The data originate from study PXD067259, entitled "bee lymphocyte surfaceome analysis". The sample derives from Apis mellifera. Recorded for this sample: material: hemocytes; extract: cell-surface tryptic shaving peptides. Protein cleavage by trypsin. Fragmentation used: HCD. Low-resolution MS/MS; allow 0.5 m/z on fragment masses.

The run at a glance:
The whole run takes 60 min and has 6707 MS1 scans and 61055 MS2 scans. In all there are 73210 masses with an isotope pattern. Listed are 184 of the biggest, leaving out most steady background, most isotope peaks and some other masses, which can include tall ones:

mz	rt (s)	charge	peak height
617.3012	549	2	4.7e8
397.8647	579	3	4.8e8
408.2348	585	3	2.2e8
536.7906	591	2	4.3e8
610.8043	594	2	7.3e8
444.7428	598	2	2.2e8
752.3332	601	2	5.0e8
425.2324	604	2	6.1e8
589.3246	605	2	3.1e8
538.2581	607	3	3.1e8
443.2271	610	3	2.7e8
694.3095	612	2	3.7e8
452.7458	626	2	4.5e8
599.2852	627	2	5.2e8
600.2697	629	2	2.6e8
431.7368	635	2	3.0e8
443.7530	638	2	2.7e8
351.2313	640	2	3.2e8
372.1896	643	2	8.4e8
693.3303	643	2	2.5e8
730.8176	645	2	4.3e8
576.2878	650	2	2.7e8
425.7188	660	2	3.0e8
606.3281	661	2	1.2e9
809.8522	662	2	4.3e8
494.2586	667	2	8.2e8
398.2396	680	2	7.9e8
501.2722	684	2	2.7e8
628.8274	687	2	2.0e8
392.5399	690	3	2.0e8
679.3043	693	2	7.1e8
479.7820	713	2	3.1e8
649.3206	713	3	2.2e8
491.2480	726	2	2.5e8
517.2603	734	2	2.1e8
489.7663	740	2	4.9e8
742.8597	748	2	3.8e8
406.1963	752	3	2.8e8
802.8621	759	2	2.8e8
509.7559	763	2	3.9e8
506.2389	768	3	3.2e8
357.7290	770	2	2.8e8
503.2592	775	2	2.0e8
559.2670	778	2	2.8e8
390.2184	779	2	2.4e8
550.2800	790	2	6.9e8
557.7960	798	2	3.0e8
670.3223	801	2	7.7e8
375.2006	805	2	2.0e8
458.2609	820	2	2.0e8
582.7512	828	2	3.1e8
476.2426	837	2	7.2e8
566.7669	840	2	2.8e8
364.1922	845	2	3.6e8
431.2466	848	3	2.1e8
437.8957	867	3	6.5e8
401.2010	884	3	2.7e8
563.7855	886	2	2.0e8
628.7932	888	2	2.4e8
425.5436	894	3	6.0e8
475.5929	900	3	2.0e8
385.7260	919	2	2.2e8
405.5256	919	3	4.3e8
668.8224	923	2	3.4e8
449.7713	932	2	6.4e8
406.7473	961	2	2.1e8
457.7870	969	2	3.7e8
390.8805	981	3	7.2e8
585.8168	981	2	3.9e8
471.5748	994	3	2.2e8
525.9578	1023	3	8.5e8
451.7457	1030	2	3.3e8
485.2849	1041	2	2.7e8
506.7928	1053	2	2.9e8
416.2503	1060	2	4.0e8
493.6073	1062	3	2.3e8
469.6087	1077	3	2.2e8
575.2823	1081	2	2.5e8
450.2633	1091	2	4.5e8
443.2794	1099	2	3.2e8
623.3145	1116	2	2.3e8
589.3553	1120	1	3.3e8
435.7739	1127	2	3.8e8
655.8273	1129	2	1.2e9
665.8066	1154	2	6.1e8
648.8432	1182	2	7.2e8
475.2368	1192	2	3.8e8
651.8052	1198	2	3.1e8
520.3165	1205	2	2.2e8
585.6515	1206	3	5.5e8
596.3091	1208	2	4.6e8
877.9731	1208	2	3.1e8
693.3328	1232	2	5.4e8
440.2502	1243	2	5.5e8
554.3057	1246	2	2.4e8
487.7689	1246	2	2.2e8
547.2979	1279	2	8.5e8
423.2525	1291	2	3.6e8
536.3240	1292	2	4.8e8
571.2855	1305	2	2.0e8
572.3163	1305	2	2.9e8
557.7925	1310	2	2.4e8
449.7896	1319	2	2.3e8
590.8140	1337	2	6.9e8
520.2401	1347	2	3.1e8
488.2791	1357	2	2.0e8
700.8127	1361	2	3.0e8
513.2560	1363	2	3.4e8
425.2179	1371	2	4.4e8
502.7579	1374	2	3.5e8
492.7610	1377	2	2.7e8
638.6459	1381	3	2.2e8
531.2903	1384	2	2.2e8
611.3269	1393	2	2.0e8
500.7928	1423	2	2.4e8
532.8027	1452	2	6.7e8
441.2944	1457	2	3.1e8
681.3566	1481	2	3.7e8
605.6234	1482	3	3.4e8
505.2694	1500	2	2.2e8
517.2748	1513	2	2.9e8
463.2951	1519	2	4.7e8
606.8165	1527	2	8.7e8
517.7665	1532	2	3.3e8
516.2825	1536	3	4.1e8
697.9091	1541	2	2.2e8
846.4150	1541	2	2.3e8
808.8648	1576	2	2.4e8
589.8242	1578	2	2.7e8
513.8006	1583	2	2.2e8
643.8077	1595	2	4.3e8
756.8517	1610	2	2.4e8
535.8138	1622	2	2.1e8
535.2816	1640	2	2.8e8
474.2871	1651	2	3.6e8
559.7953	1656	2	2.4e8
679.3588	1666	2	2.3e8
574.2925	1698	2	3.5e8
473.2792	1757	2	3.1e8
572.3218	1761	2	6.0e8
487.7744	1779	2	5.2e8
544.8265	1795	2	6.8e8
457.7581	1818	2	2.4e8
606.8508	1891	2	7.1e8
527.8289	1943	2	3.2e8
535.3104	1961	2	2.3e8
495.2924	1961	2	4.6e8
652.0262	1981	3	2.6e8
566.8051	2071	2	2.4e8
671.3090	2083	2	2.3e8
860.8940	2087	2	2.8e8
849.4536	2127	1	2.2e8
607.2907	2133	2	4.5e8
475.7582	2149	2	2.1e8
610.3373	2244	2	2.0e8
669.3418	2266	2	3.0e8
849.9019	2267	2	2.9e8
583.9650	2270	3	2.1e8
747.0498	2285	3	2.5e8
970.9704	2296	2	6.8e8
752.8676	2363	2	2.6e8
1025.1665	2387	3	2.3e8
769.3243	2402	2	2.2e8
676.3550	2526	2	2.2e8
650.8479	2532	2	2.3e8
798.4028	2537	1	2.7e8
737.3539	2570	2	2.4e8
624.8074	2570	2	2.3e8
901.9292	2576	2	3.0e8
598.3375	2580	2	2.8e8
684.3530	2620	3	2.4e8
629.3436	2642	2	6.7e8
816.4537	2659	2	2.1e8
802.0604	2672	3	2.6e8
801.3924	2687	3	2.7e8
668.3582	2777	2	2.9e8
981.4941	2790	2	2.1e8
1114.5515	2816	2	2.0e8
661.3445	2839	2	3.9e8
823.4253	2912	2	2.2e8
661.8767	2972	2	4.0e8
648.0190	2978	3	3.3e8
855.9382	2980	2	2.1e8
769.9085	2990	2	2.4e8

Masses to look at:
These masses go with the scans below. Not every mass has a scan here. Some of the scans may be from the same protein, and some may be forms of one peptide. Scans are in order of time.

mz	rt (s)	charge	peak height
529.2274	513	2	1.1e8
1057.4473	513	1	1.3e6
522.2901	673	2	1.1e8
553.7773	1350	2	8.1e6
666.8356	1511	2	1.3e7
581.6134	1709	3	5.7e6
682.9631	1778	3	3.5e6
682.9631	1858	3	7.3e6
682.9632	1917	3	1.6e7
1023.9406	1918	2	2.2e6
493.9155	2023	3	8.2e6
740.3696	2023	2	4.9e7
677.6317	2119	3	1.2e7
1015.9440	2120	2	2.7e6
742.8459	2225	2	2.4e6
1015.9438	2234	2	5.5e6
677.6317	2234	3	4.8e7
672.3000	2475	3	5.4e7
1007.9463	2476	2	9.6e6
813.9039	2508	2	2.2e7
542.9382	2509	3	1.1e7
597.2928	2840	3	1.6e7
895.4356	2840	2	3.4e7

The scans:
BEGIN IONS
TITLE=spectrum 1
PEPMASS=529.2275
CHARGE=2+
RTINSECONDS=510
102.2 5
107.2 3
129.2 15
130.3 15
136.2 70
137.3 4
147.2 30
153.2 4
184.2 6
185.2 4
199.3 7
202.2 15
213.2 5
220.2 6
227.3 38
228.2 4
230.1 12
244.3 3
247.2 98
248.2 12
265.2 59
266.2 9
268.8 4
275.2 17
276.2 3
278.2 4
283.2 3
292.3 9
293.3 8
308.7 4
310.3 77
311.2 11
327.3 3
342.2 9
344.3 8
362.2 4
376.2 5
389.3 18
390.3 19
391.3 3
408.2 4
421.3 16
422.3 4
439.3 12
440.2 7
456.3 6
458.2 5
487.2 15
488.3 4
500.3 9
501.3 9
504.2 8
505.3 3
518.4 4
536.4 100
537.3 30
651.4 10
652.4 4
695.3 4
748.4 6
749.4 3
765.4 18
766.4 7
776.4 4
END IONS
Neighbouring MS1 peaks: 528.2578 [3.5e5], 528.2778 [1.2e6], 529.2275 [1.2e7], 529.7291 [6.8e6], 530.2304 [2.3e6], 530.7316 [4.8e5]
ID: EYNDPEYK
Assignment confidence: high, 99%
Alternatives: none found
From: Hexamerin 70c (Hex70c, A0A8U1C2Y4)
Identified fragments:
147.2  y1
310.3  y2
439.3  y3
536.4  y4
651.4  y5
765.4  y6
129.2  y1-H2O
292.3  y2-H2O
421.3  y3-H2O
518.4  y4-H2O
275.2  b2-H2O
389.3  b3-H2O
390.3  b3-NH3
504.2  b4-H2O
102.2  a1
265.2  a2
136.2  imm Y
391.3  b3-NH3 13C
537.3  y4 13C
652.4  y5 13C
766.4  y6 13C

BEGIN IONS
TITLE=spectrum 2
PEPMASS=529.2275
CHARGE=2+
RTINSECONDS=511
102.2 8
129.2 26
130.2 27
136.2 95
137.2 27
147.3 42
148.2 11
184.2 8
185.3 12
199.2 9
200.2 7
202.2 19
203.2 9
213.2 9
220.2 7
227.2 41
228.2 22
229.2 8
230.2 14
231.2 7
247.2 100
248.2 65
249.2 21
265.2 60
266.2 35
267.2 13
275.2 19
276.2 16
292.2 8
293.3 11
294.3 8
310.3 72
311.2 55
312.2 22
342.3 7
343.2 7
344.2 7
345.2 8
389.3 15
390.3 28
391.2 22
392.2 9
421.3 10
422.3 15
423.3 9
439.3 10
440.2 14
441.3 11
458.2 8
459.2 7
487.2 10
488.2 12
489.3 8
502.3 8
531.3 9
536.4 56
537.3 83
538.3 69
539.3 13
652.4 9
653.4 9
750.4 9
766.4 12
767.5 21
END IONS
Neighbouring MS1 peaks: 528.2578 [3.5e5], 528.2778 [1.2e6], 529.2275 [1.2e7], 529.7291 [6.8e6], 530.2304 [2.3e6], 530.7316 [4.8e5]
The same precursor as scan 1 and at about the same time. The peaks in common include that scan's y1, y2, y3 and y4.
ID: EYNDPEYK
Assignment confidence: high, 98%
Alternatives: none found
From: Hexamerin 70c (Hex70c, A0A8U1C2Y4)
Identified fragments:
147.3  y1
310.3  y2
439.3  y3
536.4  y4
293.3  b2
129.2  y1-H2O
130.2  y1-NH3
292.2  y2-H2O
421.3  y3-H2O
422.3  y3-NH3
275.2  b2-H2O
389.3  b3-H2O
390.3  b3-NH3
102.2  a1
265.2  a2
136.2  imm Y

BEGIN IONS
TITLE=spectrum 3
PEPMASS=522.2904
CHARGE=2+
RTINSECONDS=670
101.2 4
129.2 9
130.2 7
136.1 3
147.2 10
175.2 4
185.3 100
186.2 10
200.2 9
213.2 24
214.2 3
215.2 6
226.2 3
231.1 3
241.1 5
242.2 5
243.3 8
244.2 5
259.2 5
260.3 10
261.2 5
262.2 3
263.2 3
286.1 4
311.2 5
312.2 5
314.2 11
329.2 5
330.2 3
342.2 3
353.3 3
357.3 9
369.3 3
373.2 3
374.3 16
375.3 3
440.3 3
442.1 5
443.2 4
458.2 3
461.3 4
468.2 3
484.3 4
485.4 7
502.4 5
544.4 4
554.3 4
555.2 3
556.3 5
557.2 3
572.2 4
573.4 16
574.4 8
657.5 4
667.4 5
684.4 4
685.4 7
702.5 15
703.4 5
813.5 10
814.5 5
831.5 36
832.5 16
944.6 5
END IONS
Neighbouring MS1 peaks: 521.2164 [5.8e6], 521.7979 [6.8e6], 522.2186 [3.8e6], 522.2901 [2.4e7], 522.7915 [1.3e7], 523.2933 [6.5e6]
ID: VIEEAQNLK
Assignment confidence: high, 99%
Alternatives: none found
From: Hexamerin 70c (Hex70c, A0A8U1C2Y4)
Identified fragments:
147.2  y1
260.3  y2
374.3  y3
502.4  y4
573.4  y5
702.5  y6
831.5  y7
944.6  y8
213.2  b2
342.2  b3
129.2  y1-H2O
243.3  y2-NH3
357.3  y3-NH3
484.3  y4-H2O
485.4  y4-NH3
684.4  y6-H2O
685.4  y6-NH3
813.5  y7-H2O
185.3  a2
314.2  a3
375.3  y3 13C
574.4  y5 13C
703.4  y6 13C
832.5  y7 13C

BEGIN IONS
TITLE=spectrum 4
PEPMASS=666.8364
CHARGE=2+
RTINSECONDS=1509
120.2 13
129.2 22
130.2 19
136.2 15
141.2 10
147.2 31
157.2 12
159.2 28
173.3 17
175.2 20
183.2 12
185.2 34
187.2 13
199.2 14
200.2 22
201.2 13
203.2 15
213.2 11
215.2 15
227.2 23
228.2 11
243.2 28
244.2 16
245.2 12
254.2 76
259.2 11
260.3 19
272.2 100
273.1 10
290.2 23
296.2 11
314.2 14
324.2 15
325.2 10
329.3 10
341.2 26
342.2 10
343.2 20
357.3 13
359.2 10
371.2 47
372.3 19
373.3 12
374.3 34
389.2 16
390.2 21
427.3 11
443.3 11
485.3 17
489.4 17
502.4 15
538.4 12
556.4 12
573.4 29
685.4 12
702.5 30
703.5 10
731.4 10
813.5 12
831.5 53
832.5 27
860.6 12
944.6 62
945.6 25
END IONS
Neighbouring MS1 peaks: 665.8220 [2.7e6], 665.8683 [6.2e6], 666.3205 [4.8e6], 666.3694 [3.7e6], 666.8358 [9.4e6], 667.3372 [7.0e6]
Against scan 3, the neutral mass is about 289.09 Da heavier. Shared peaks include that scan's y1, y2, y3, y5, y6, y7 and y8.
ID: DSSVIEEAQNLK
Assignment confidence: high, 99%
Alternatives: none found
From: Hexamerin 70c (Hex70c, A0A8U1C2Y4)
Identified fragments:
147.2  y1
260.3  y2
374.3  y3
573.4  y5
702.5  y6
831.5  y7
944.6  y8
203.2  b2
290.2  b3
389.2  b4
129.2  y1-H2O
243.2  y2-NH3
357.3  y3-NH3
556.4  y5-NH3
685.4  y6-NH3
185.2  b2-H2O
272.2  b3-H2O
371.2  b4-H2O
175.2  a2
485.3  y4-NH3 or b5-NH3
502.4  b5 or y4
813.5  b8-H2O or y7-H2O
703.5  y6 13C
832.5  y7 13C
945.6  y8 13C

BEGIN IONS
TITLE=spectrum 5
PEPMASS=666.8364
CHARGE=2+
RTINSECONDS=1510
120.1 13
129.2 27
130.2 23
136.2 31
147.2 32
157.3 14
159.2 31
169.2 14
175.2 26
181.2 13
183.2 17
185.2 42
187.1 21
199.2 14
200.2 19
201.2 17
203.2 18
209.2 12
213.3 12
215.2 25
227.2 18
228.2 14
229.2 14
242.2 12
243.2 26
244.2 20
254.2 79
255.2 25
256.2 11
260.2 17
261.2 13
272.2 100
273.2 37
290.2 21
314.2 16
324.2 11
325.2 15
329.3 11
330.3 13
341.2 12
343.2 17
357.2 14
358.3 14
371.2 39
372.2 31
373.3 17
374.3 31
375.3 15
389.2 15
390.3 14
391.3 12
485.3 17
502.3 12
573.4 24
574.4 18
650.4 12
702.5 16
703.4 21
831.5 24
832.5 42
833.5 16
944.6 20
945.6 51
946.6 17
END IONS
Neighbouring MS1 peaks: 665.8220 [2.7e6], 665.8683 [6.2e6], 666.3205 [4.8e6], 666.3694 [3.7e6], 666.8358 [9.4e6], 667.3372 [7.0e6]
The same precursor as scan 4 and at about the same time. Recurring here: that scan's b4, y1, y2, y3, y5, y6, y7 and y8.
ID: DSSVIEEAQNLK
Assignment confidence: high, 99%
Alternatives: none found
From: Hexamerin 70c (Hex70c, A0A8U1C2Y4)
Identified fragments:
147.2  y1
260.2  y2
374.3  y3
573.4  y5
702.5  y6
831.5  y7
944.6  y8
203.2  b2
290.2  b3
389.2  b4
129.2  y1-H2O
185.2  b2-H2O
272.2  b3-H2O
371.2  b4-H2O
175.2  a2
485.3  y4-NH3 or b5-NH3
502.3  b5 or y4

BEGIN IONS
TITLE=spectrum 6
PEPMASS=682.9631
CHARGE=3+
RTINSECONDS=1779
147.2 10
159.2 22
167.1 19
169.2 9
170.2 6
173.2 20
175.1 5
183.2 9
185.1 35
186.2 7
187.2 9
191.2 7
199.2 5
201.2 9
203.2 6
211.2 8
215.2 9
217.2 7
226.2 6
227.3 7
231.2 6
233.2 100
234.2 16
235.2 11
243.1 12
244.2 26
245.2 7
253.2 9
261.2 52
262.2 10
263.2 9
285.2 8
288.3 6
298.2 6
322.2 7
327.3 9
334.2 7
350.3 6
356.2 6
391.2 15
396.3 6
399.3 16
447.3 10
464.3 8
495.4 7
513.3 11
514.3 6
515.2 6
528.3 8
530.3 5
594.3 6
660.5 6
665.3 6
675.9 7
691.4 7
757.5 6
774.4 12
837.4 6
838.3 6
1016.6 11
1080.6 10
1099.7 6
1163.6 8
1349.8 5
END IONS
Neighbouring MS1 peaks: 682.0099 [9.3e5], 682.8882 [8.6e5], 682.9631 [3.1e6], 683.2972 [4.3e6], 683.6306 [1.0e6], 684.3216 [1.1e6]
ID: EMLPYWM[Oxidation]SSSQYHM[Oxidation]PK
Assignment confidence: high, 99%
Alternatives: none found
From: Hexamerin 70c (Hex70c, A0A8U1C2Y4)
Identified fragments:
147.2  y1
244.2  y2
391.2  y3
528.3  y4
691.4  y5
1080.6  y9
837.4  y13++
261.2  b2
226.2  y2-H2O
227.3  y2-NH3
243.1  b2-H2O
356.2  b3-H2O
233.2  a2
159.2  imm W

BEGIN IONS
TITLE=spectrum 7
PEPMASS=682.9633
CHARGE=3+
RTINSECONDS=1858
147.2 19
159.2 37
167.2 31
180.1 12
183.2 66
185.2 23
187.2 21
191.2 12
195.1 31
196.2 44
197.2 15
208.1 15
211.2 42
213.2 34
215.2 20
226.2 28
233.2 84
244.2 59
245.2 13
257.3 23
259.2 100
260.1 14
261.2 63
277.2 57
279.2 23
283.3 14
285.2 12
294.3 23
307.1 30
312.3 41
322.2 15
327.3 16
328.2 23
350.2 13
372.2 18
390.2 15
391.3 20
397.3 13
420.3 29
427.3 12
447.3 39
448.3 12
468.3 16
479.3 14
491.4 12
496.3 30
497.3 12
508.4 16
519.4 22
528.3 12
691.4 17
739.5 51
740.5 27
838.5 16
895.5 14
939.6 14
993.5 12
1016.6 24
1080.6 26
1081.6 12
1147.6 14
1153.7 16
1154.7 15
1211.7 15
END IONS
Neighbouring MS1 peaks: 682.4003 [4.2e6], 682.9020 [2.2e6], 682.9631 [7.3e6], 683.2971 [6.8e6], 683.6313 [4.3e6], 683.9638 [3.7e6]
The same precursor as scan 6. A modification may sit on another residue here, which would move the fragments between the two sites. The peaks in common include that scan's y1, y2, y3, y4, y5 and y9.
ID: EM[Oxidation]LPYWMSSSQYHM[Oxidation]PK
Assignment confidence: high, 99%
Alternatives: none found
From: Hexamerin 70c (Hex70c, A0A8U1C2Y4)
Identified fragments:
147.2  y1
244.2  y2
391.3  y3
528.3  y4
691.4  y5
993.5  y8
1080.6  y9
1211.7  y10
277.2  b2
390.2  b3
226.2  y2-H2O
259.2  b2-H2O
372.2  b3-H2O
159.2  imm W
1081.6  y9 13C

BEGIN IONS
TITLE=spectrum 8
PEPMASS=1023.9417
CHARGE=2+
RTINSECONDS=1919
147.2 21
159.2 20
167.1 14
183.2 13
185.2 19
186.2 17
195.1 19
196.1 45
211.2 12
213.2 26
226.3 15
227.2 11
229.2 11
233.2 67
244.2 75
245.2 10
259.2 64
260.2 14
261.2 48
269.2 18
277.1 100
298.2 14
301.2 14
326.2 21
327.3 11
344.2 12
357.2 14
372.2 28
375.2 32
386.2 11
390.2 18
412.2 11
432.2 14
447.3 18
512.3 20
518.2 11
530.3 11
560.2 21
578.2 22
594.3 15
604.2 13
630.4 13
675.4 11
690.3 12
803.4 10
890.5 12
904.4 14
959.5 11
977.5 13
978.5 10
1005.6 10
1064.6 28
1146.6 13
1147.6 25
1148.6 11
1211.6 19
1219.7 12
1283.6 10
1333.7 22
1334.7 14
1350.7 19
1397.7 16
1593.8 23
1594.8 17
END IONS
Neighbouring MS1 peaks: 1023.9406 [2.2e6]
The same neutral mass as scan 7, in a different charge state. A modification may sit on another residue here, which would move the fragments between the two sites. The peaks in common include that scan's b2, b3, y1, y2 and y10.
ID: EM[Oxidation]LPYWM[Oxidation]SSSQYHMPK
Assignment confidence: high, 99%
Alternatives: none found
From: Hexamerin 70c (Hex70c, A0A8U1C2Y4)
Identified fragments:
147.2  y1
244.2  y2
375.2  y3
512.3  y4
675.4  y5
803.4  y6
890.5  y7
977.5  y8
1064.6  y9
1211.6  y10
1397.7  y11
277.1  b2
390.2  b3
226.3  y2-H2O
357.2  y3-H2O
259.2  b2-H2O
372.2  b3-H2O
959.5  y15++ or y8-H2O
159.2  imm W

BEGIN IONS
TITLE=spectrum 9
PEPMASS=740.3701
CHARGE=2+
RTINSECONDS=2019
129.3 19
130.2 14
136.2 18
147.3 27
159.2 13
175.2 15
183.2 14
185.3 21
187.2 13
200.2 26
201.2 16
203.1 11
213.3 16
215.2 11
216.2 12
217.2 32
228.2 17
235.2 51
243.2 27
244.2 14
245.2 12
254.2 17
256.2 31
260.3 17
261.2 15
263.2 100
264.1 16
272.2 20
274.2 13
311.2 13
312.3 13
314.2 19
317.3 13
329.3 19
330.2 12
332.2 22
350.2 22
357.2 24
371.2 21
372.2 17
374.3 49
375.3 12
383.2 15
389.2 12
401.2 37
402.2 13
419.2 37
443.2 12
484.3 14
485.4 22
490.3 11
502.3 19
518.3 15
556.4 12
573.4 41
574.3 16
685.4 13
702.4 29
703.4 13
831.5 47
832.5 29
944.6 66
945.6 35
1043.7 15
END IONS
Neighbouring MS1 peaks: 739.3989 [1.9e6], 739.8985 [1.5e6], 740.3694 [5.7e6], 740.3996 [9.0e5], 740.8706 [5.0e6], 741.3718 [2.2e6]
Compared with scan 4, the neutral mass is about 147.07 Da heavier. Recurring here: scan 4's y1, y2, y3, y5, y6, y7 and y8. Moved by the same mass: scan 4's b2 to 350.2 (b3 here).
ID: FDSSVIEEAQNLK
Assignment confidence: high, 99%
Alternatives: none found
From: Hexamerin 70c (Hex70c, A0A8U1C2Y4)
Identified fragments:
147.3  y1
260.3  y2
374.3  y3
502.3  y4
573.4  y5
702.4  y6
831.5  y7
944.6  y8
1043.7  y9
263.2  b2
350.2  b3
243.2  y2-NH3
357.2  y3-NH3
484.3  y4-H2O
556.4  y5-NH3
685.4  y6-NH3
332.2  b3-H2O
419.2  b4-H2O
518.3  b5-H2O
235.2  a2
375.3  y3 13C
574.3  y5 13C
703.4  y6 13C
832.5  y7 13C
945.6  y8 13C

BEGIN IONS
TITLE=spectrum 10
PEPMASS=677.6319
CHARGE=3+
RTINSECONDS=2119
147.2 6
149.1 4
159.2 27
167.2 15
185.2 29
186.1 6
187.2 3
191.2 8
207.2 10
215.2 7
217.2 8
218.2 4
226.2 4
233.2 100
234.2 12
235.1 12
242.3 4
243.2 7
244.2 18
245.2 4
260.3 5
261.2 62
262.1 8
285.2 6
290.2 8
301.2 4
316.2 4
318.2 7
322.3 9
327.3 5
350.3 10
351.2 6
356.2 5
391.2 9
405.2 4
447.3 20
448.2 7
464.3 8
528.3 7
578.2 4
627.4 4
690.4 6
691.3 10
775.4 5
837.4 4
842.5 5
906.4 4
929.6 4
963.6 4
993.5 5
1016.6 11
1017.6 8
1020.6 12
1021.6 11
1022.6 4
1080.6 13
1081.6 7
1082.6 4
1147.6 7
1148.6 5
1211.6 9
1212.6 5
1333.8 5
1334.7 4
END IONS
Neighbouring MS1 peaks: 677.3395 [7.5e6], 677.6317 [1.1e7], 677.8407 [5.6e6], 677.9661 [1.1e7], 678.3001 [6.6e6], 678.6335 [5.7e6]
Compared with scan 6, this peptide measures about 15.99 Da lighter. The peaks in common include that scan's b2, y1, y2, y3, y4, y5 and y9.
ID: EMLPYWMSSSQYHM[Oxidation]PK
Assignment confidence: high, 99%
Alternatives: none found
From: Hexamerin 70c (Hex70c, A0A8U1C2Y4)
Identified fragments:
147.2  y1
244.2  y2
391.2  y3
528.3  y4
691.3  y5
906.4  y7
993.5  y8
1080.6  y9
1211.6  y10
261.2  b2
226.2  y2-H2O
690.4  y11-H2O++
243.2  b2-H2O
356.2  b3-H2O
1020.6  b8-H2O
233.2  a2
159.2  imm W
1081.6  y9 13C

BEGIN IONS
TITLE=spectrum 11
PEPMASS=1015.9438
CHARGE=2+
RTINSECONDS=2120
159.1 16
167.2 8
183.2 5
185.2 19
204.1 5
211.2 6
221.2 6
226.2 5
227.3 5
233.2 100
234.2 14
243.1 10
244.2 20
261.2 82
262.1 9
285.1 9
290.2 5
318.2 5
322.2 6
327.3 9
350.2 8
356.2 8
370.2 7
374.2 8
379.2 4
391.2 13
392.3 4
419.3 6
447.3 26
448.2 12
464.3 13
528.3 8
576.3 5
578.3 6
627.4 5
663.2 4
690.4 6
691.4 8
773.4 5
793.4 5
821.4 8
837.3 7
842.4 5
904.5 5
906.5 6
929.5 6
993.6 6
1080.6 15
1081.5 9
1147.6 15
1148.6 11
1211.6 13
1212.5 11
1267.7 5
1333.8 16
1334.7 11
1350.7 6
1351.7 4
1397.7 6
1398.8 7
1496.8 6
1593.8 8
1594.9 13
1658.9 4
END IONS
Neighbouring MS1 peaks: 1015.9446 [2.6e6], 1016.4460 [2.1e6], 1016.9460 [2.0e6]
Same neutral mass as scan 10, at another charge and at about the same time. Shared peaks include scan 10's y2, y3, y4, y5, y7, y8, y9 and y10.
ID: EMLPYWMSSSQYHM[Oxidation]PK
Assignment confidence: high, 99%
Alternatives: none found
From: Hexamerin 70c (Hex70c, A0A8U1C2Y4)
Identified fragments:
244.2  y2
391.2  y3
528.3  y4
691.4  y5
906.5  y7
993.6  y8
1080.6  y9
1211.6  y10
1397.7  y11
261.2  b2
226.2  y2-H2O
227.3  y2-NH3
690.4  y11-H2O++
243.1  b2-H2O
356.2  b3-H2O
233.2  a2
159.1  imm W
392.3  y3 13C
1081.5  y9 13C

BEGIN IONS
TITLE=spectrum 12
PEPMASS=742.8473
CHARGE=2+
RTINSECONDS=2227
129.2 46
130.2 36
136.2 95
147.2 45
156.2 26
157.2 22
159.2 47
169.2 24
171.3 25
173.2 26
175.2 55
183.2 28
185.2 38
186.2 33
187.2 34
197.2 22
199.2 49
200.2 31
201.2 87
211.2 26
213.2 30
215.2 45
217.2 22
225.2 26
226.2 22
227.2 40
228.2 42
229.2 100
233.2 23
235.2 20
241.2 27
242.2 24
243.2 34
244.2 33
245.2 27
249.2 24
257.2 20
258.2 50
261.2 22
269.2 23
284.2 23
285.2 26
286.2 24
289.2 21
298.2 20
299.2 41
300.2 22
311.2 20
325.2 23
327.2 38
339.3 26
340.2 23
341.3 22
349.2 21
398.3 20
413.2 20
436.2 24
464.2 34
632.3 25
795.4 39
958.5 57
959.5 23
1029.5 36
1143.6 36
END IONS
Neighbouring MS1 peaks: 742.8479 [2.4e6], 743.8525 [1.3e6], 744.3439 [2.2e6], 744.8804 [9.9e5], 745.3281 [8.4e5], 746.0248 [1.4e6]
ID: VELNAYYYYMR
Assignment confidence: high, 99%
Alternatives: none found
From: Hexamerin 70c (Hex70c, A0A8U1C2Y4)
Identified fragments:
175.2  y1
632.3  y4
795.4  y5
398.3  y5++
958.5  y6
1029.5  y7
1143.6  y8
229.2  b2
289.2  y2-NH3
211.2  b2-H2O
201.2  a2
136.2  imm Y
959.5  y6 13C

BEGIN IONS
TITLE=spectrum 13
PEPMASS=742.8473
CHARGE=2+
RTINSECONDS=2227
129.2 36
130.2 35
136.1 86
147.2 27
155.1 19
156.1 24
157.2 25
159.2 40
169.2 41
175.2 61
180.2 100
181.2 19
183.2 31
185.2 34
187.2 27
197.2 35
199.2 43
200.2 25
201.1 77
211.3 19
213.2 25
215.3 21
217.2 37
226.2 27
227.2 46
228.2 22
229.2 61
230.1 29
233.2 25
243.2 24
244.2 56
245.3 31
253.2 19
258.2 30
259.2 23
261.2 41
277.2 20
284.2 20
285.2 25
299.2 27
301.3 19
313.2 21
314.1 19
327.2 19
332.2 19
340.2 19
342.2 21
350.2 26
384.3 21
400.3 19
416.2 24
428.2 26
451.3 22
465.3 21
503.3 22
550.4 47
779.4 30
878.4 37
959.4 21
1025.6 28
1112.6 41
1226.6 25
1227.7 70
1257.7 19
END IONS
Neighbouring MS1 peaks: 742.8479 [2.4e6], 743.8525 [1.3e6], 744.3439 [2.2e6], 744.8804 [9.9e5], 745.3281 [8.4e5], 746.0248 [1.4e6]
ID: HFSGYFDTEVGPK selected as M+1
Assignment confidence: fairly high, 90%
Alternatives: none found
From: Enolase-phosphatase E1 (LOC411809, A0A7M7L4F2)
Identified fragments:
147.2  y1
244.2  y2
301.3  y3
400.3  y4
1112.6  y10
285.2  b2
129.2  y1-H2O
226.2  y2-H2O
284.2  y3-NH3
136.1  imm Y

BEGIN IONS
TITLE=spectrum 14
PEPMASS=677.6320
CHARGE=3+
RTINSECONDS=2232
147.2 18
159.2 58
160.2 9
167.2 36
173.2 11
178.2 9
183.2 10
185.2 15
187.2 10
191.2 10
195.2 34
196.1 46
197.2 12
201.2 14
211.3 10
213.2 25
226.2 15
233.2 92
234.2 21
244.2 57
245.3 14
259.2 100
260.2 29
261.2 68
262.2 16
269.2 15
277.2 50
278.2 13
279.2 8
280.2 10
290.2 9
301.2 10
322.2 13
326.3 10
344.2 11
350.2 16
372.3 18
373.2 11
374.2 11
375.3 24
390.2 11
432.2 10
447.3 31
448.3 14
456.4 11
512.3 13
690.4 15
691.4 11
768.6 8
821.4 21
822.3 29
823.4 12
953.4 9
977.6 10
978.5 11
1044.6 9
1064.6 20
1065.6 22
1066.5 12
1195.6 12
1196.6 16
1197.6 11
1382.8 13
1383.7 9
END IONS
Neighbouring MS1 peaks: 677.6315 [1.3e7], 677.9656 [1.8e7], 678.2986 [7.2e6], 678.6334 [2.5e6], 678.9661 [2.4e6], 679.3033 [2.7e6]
Relative to scan 6, the neutral mass is about 15.99 Da lighter. Shared peaks include that scan's y1 and y2. Moved by the same mass: that scan's y3 to 375.3, y4 to 512.3, y9 to 1064.6.
ID: EM[Oxidation]LPYWMSSSQYHMPK
Assignment confidence: high, 99%
Alternatives: none found
From: Hexamerin 70c (Hex70c, A0A8U1C2Y4)
Identified fragments:
147.2  y1
244.2  y2
375.3  y3
512.3  y4
977.6  y8
1064.6  y9
1195.6  y10
821.4  y13++
277.2  b2
390.2  b3
226.2  y2-H2O
259.2  b2-H2O
372.3  b3-H2O
159.2  imm W

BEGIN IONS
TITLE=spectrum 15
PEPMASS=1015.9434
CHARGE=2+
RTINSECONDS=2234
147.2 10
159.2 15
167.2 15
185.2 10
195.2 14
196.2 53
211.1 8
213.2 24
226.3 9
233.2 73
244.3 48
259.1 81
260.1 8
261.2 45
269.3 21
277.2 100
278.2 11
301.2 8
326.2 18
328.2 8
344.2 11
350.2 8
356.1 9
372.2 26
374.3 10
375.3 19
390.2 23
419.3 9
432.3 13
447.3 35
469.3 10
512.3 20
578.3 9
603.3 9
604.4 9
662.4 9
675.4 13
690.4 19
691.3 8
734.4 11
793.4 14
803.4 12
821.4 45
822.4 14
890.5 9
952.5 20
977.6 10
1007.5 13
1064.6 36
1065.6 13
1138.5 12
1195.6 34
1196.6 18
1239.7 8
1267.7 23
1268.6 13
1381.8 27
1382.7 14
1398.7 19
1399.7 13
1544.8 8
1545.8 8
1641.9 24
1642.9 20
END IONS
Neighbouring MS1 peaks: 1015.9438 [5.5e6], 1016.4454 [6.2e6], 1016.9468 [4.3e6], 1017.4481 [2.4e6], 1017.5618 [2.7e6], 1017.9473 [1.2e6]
Same neutral mass as scan 14, in a different charge state and at about the same time. Shared peaks include scan 14's y1, y2, y3, y4, y8, y9, y10 and y13++.
ID: EM[Oxidation]LPYWMSSSQYHMPK
Assignment confidence: high, 99%
Alternatives: none found
From: Hexamerin 70c (Hex70c, A0A8U1C2Y4)
Identified fragments:
147.2  y1
244.3  y2
375.3  y3
512.3  y4
675.4  y5
803.4  y6
890.5  y7
977.6  y8
1064.6  y9
1195.6  y10
1381.8  y11
1544.8  y12
1641.9  y13
821.4  y13++
277.2  b2
390.2  b3
226.3  y2-H2O
259.1  b2-H2O
372.2  b3-H2O
469.3  b4-H2O
159.2  imm W
1065.6  y9 13C
1196.6  y10 13C
1382.7  y11 13C
1545.8  y12 13C
1642.9  y13 13C

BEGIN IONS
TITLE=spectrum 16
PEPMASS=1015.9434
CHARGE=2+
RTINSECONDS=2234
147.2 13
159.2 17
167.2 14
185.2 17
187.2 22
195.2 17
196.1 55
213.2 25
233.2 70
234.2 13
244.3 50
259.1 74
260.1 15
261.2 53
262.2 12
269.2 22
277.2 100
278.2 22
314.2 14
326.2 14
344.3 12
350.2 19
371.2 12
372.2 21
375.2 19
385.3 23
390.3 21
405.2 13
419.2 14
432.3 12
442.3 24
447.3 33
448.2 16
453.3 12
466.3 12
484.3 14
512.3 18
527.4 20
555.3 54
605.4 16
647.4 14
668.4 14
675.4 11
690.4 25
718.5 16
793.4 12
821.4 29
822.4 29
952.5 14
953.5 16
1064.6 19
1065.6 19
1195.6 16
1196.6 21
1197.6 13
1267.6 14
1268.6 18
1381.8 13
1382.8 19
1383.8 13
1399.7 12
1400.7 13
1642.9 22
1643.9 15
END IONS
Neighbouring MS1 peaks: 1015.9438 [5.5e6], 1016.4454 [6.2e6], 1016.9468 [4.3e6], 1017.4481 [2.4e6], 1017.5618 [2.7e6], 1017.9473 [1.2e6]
Same precursor as scan 15 and at about the same time. Shared peaks include scan 15's y2, y3, y4, y5, y9, y10, y11 and y13++.
ID: EM[Oxidation]LPYWMSSSQYHMPK
Assignment confidence: high, 99%
Alternatives: none found
From: Hexamerin 70c (Hex70c, A0A8U1C2Y4)
Identified fragments:
147.2  y1
244.3  y2
375.2  y3
512.3  y4
675.4  y5
1064.6  y9
1195.6  y10
1381.8  y11
821.4  y13++
277.2  b2
390.3  b3
259.1  b2-H2O
372.2  b3-H2O
159.2  imm W

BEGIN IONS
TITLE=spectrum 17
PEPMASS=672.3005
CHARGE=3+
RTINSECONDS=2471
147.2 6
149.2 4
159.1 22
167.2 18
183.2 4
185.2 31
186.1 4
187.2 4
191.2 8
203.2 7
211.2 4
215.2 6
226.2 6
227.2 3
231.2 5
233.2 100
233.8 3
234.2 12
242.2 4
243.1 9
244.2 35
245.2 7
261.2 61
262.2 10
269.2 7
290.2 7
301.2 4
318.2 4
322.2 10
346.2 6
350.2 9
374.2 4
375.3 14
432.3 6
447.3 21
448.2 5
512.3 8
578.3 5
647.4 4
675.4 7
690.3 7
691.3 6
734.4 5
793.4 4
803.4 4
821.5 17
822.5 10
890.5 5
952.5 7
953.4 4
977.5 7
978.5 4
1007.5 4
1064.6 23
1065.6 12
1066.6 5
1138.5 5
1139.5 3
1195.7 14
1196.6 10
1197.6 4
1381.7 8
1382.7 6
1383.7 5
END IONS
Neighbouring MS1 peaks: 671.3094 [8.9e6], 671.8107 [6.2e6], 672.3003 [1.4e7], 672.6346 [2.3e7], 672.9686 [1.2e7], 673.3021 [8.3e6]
Relative to scan 15, the neutral mass is about 15.99 Da lighter. The peaks in common include scan 15's y4, y5, y6, y7, y8, y9, y10 and y11. Moved by the same mass: that scan's b2 to 261.2, b3 to 374.2.
ID: EMLPYWMSSSQYHMPK
Assignment confidence: high, 99%
Alternatives: none found
From: Hexamerin 70c (Hex70c, A0A8U1C2Y4)
Identified fragments:
147.2  y1
244.2  y2
375.3  y3
512.3  y4
675.4  y5
803.4  y6
890.5  y7
977.5  y8
1064.6  y9
1195.7  y10
1381.7  y11
261.2  b2
374.2  b3
226.2  y2-H2O
243.1  b2-H2O
233.2  a2
346.2  a3
159.1  imm W
978.5  y8 13C
1065.6  y9 13C
1196.6  y10 13C
1382.7  y11 13C

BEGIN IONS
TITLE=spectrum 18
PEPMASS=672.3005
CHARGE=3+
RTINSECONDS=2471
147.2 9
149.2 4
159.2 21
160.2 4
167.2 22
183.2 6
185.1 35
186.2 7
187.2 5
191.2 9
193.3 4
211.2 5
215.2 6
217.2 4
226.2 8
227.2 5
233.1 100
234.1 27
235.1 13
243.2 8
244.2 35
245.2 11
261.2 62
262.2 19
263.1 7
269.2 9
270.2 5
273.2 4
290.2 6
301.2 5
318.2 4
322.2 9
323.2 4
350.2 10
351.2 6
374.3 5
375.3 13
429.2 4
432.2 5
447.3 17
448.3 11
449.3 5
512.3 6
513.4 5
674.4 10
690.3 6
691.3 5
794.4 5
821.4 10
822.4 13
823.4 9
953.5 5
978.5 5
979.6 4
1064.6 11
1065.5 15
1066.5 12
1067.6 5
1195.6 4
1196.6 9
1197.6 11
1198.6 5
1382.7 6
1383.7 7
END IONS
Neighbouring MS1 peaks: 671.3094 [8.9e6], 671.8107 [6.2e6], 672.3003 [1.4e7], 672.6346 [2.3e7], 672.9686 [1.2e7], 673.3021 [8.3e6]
The same precursor as scan 17 and at about the same time. Shared peaks include that scan's b2, b3, y1, y2, y3, y4, y9 and y10.
ID: EMLPYWMSSSQYHMPK
Assignment confidence: high, 99%
Alternatives: none found
From: Hexamerin 70c (Hex70c, A0A8U1C2Y4)
Identified fragments:
147.2  y1
244.2  y2
375.3  y3
512.3  y4
1064.6  y9
1195.6  y10
261.2  b2
374.3  b3
226.2  y2-H2O
243.2  b2-H2O
233.1  a2
159.2  imm W

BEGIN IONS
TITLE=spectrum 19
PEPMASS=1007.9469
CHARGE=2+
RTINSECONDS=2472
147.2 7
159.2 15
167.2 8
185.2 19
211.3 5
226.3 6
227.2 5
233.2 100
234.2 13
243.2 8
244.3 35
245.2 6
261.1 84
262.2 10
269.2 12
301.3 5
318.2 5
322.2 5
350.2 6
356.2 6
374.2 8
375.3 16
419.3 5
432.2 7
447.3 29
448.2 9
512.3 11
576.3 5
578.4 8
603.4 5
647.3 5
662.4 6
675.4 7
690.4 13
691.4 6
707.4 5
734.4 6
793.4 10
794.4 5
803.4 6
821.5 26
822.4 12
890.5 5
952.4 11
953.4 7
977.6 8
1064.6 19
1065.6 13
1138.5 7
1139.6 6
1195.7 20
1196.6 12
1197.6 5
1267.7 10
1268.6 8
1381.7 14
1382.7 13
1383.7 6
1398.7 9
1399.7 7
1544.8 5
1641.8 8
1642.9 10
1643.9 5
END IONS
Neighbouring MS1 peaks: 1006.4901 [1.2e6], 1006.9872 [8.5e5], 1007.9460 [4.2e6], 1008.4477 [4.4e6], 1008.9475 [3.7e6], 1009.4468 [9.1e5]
Same neutral mass as scan 17, at another charge and at about the same time. The peaks in common include scan 17's y3, y4, y5, y7, y8, y9, y10 and y11.
ID: EMLPYWMSSSQYHMPK
Assignment confidence: high, 99%
Alternatives: none found
From: Hexamerin 70c (Hex70c, A0A8U1C2Y4)
Identified fragments:
147.2  y1
244.3  y2
375.3  y3
512.3  y4
675.4  y5
890.5  y7
977.6  y8
1064.6  y9
1195.7  y10
1381.7  y11
1544.8  y12
1641.8  y13
821.5  y13++
261.1  b2
374.2  b3
226.3  y2-H2O
243.2  b2-H2O
356.2  b3-H2O
233.2  a2
159.2  imm W
1065.6  y9 13C
1196.6  y10 13C
1382.7  y11 13C
1642.9  y13 13C

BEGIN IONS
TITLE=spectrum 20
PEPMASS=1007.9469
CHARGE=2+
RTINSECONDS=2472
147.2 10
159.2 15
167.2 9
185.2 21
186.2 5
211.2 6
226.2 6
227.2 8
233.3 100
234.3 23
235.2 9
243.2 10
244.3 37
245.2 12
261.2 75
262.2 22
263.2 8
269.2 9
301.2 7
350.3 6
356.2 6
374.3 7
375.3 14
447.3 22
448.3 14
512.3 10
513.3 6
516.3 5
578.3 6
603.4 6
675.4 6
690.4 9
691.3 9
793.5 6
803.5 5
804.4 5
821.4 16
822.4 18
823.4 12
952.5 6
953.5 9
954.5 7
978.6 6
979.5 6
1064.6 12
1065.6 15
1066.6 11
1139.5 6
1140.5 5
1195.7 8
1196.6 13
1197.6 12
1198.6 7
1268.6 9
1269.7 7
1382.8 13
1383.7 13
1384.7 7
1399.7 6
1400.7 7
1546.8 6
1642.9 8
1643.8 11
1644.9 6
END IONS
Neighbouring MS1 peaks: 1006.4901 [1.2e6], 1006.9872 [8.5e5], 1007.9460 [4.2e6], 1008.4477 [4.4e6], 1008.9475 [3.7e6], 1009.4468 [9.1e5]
Same precursor as scan 19 and at about the same time. Recurring here: that scan's b3, y1, y2, y3, y4, y5, y9 and y10.
ID: EMLPYWMSSSQYHMPK
Assignment confidence: high, 99%
Alternatives: none found
From: Hexamerin 70c (Hex70c, A0A8U1C2Y4)
Identified fragments:
147.2  y1
244.3  y2
375.3  y3
512.3  y4
675.4  y5
803.5  y6
1064.6  y9
1195.7  y10
691.3  y11++
261.2  b2
374.3  b3
226.2  y2-H2O
227.2  y2-NH3
243.2  b2-H2O
356.2  b3-H2O
233.3  a2
159.2  imm W

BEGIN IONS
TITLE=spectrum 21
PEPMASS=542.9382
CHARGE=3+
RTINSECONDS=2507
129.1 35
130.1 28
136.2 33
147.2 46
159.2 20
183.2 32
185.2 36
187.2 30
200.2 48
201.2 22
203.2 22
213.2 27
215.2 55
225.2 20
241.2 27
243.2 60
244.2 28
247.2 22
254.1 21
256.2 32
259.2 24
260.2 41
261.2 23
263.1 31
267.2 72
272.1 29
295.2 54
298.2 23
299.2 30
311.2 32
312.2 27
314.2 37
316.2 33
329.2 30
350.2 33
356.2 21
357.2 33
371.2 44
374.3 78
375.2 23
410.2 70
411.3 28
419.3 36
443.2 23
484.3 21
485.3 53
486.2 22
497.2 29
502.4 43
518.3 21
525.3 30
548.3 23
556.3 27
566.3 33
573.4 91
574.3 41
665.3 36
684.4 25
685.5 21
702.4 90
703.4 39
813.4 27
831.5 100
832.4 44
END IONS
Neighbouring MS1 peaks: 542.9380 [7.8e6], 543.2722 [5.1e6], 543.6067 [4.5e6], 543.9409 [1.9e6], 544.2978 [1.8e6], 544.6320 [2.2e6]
Compared with scan 9, the neutral mass is about 147.07 Da heavier. Shared peaks include that scan's y1, y2, y3, y4, y5, y6 and y7. Moved by the same mass: that scan's b2 to 410.2 (b3 here), b3 to 497.2 (b4 here).
ID: FFDSSVIEEAQNLK
Assignment confidence: high, 99%
Alternatives: none found
From: Hexamerin 70c (Hex70c, A0A8U1C2Y4)
Identified fragments:
147.2  y1
260.2  y2
374.3  y3
502.4  y4
573.4  y5
702.4  y6
831.5  y7
295.2  b2
410.2  b3
497.2  b4
129.1  y1-H2O
356.2  y3-H2O
484.3  y4-H2O
665.3  b6-H2O
267.2  a2
556.3  a5 or y5-NH3
684.4  b12++ or y6-H2O
375.2  y3 13C
574.3  y5 13C
703.4  y6 13C
832.4  y7 13C

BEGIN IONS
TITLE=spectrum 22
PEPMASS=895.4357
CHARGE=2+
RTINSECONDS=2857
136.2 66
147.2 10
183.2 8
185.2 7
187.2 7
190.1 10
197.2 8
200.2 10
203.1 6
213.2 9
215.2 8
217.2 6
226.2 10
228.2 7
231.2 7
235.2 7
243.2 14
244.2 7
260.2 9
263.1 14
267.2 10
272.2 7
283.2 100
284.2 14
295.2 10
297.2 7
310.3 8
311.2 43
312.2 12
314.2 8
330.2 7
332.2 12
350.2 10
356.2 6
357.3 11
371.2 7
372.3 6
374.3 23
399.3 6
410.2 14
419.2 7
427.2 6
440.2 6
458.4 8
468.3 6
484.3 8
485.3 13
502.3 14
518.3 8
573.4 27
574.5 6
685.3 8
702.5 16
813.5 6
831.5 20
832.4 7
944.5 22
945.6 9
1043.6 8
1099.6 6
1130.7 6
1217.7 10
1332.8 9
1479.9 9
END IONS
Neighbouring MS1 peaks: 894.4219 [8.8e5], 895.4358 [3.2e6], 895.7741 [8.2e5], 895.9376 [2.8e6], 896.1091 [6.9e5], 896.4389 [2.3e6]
Relative to scan 21, the neutral mass is about 163.06 Da heavier. Recurring here: scan 21's y1, y2, y3, y4, y6 and y7. Shifted by that mass: scan 21's b2 to 458.4 (b3 here).
ID: YFFDSSVIEEAQNLK
Assignment confidence: high, 99%
Alternatives: none found
From: Hexamerin 70c (Hex70c, A0A8U1C2Y4)
Identified fragments:
147.2  y1
260.2  y2
374.3  y3
502.3  y4
702.5  y6
831.5  y7
944.5  y8
1043.6  y9
1130.7  y10
1217.7  y11
1332.8  y12
1479.9  y13
311.2  b2
458.4  b3
243.2  y2-NH3
357.3  y3-NH3
484.3  y4-H2O
485.3  y4-NH3
813.5  y7-H2O
440.2  b3-H2O
283.2  a2
573.4  b4 or y5
832.4  y7 13C
945.6  y8 13C

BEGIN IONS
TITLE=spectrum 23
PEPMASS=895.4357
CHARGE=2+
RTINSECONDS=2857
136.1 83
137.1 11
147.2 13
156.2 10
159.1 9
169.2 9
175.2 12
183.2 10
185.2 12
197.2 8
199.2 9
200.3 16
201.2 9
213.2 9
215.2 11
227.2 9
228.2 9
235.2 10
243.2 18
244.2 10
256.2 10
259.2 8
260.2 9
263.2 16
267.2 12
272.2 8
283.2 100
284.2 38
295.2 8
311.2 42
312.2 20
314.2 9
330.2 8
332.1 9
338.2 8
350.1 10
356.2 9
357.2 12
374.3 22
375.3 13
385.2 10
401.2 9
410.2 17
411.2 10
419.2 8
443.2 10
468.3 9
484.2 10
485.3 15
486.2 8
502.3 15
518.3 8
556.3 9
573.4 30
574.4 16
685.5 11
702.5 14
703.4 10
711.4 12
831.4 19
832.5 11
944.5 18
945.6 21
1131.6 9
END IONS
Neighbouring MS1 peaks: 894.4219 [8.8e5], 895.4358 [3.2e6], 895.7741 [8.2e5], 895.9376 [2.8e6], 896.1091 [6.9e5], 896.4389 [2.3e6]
The same precursor as scan 22 and at about the same time. The peaks in common include that scan's b2, y1, y2, y3, y4, y6, y7 and y8.
ID: YFFDSSVIEEAQNLK
Assignment confidence: high, 99%
Alternatives: none found
From: Hexamerin 70c (Hex70c, A0A8U1C2Y4)
Identified fragments:
147.2  y1
260.2  y2
374.3  y3
502.3  y4
702.5  y6
831.4  y7
944.5  y8
311.2  b2
243.2  y2-NH3
485.3  y4-NH3
556.3  y5-NH3
283.2  a2
573.4  y5 or b4
832.5  y7 13C

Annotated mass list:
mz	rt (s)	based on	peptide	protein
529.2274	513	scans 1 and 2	EYNDPEYK	Hex70c
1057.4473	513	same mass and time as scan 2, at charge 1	EYNDPEYK	Hex70c
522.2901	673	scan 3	VIEEAQNLK	Hex70c
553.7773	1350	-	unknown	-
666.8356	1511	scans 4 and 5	DSSVIEEAQNLK	Hex70c
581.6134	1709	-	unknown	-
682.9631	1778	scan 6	EMLPYWM[Oxidation]SSSQYHM[Oxidation]PK	Hex70c
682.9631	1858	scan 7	EM[Oxidation]LPYWMSSSQYHM[Oxidation]PK	Hex70c
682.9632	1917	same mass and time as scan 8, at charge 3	EM[Oxidation]LPYWM[Oxidation]SSSQYHMPK	Hex70c
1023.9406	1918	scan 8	EM[Oxidation]LPYWM[Oxidation]SSSQYHMPK	Hex70c
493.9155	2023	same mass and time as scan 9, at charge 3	FDSSVIEEAQNLK	Hex70c
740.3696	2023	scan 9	FDSSVIEEAQNLK	Hex70c
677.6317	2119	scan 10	EMLPYWMSSSQYHM[Oxidation]PK	Hex70c
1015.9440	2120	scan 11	EMLPYWMSSSQYHM[Oxidation]PK	Hex70c
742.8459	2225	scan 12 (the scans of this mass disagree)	VELNAYYYYMR	Hex70c
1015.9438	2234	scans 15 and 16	EM[Oxidation]LPYWMSSSQYHMPK	Hex70c
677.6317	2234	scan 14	EM[Oxidation]LPYWMSSSQYHMPK	Hex70c
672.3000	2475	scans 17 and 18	EMLPYWMSSSQYHMPK	Hex70c
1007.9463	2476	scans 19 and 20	EMLPYWMSSSQYHMPK	Hex70c
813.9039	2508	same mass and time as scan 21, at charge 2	FFDSSVIEEAQNLK	Hex70c
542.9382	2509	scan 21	FFDSSVIEEAQNLK	Hex70c
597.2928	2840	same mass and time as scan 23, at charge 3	YFFDSSVIEEAQNLK	Hex70c
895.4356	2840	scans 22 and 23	YFFDSSVIEEAQNLK	Hex70c

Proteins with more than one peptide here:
- Scans 1, 2, 3, 4, 5, 6, 7, 8, 9, 10, 11, 12, 14, 15, 16, 17, 18, 19, 20, 21, 22 and 23: 8 peptides of Hexamerin 70c (Hex70c, A0A8U1C2Y4). These scans cover residues 169-183, 213-220 and 228-254 of its 686 residues.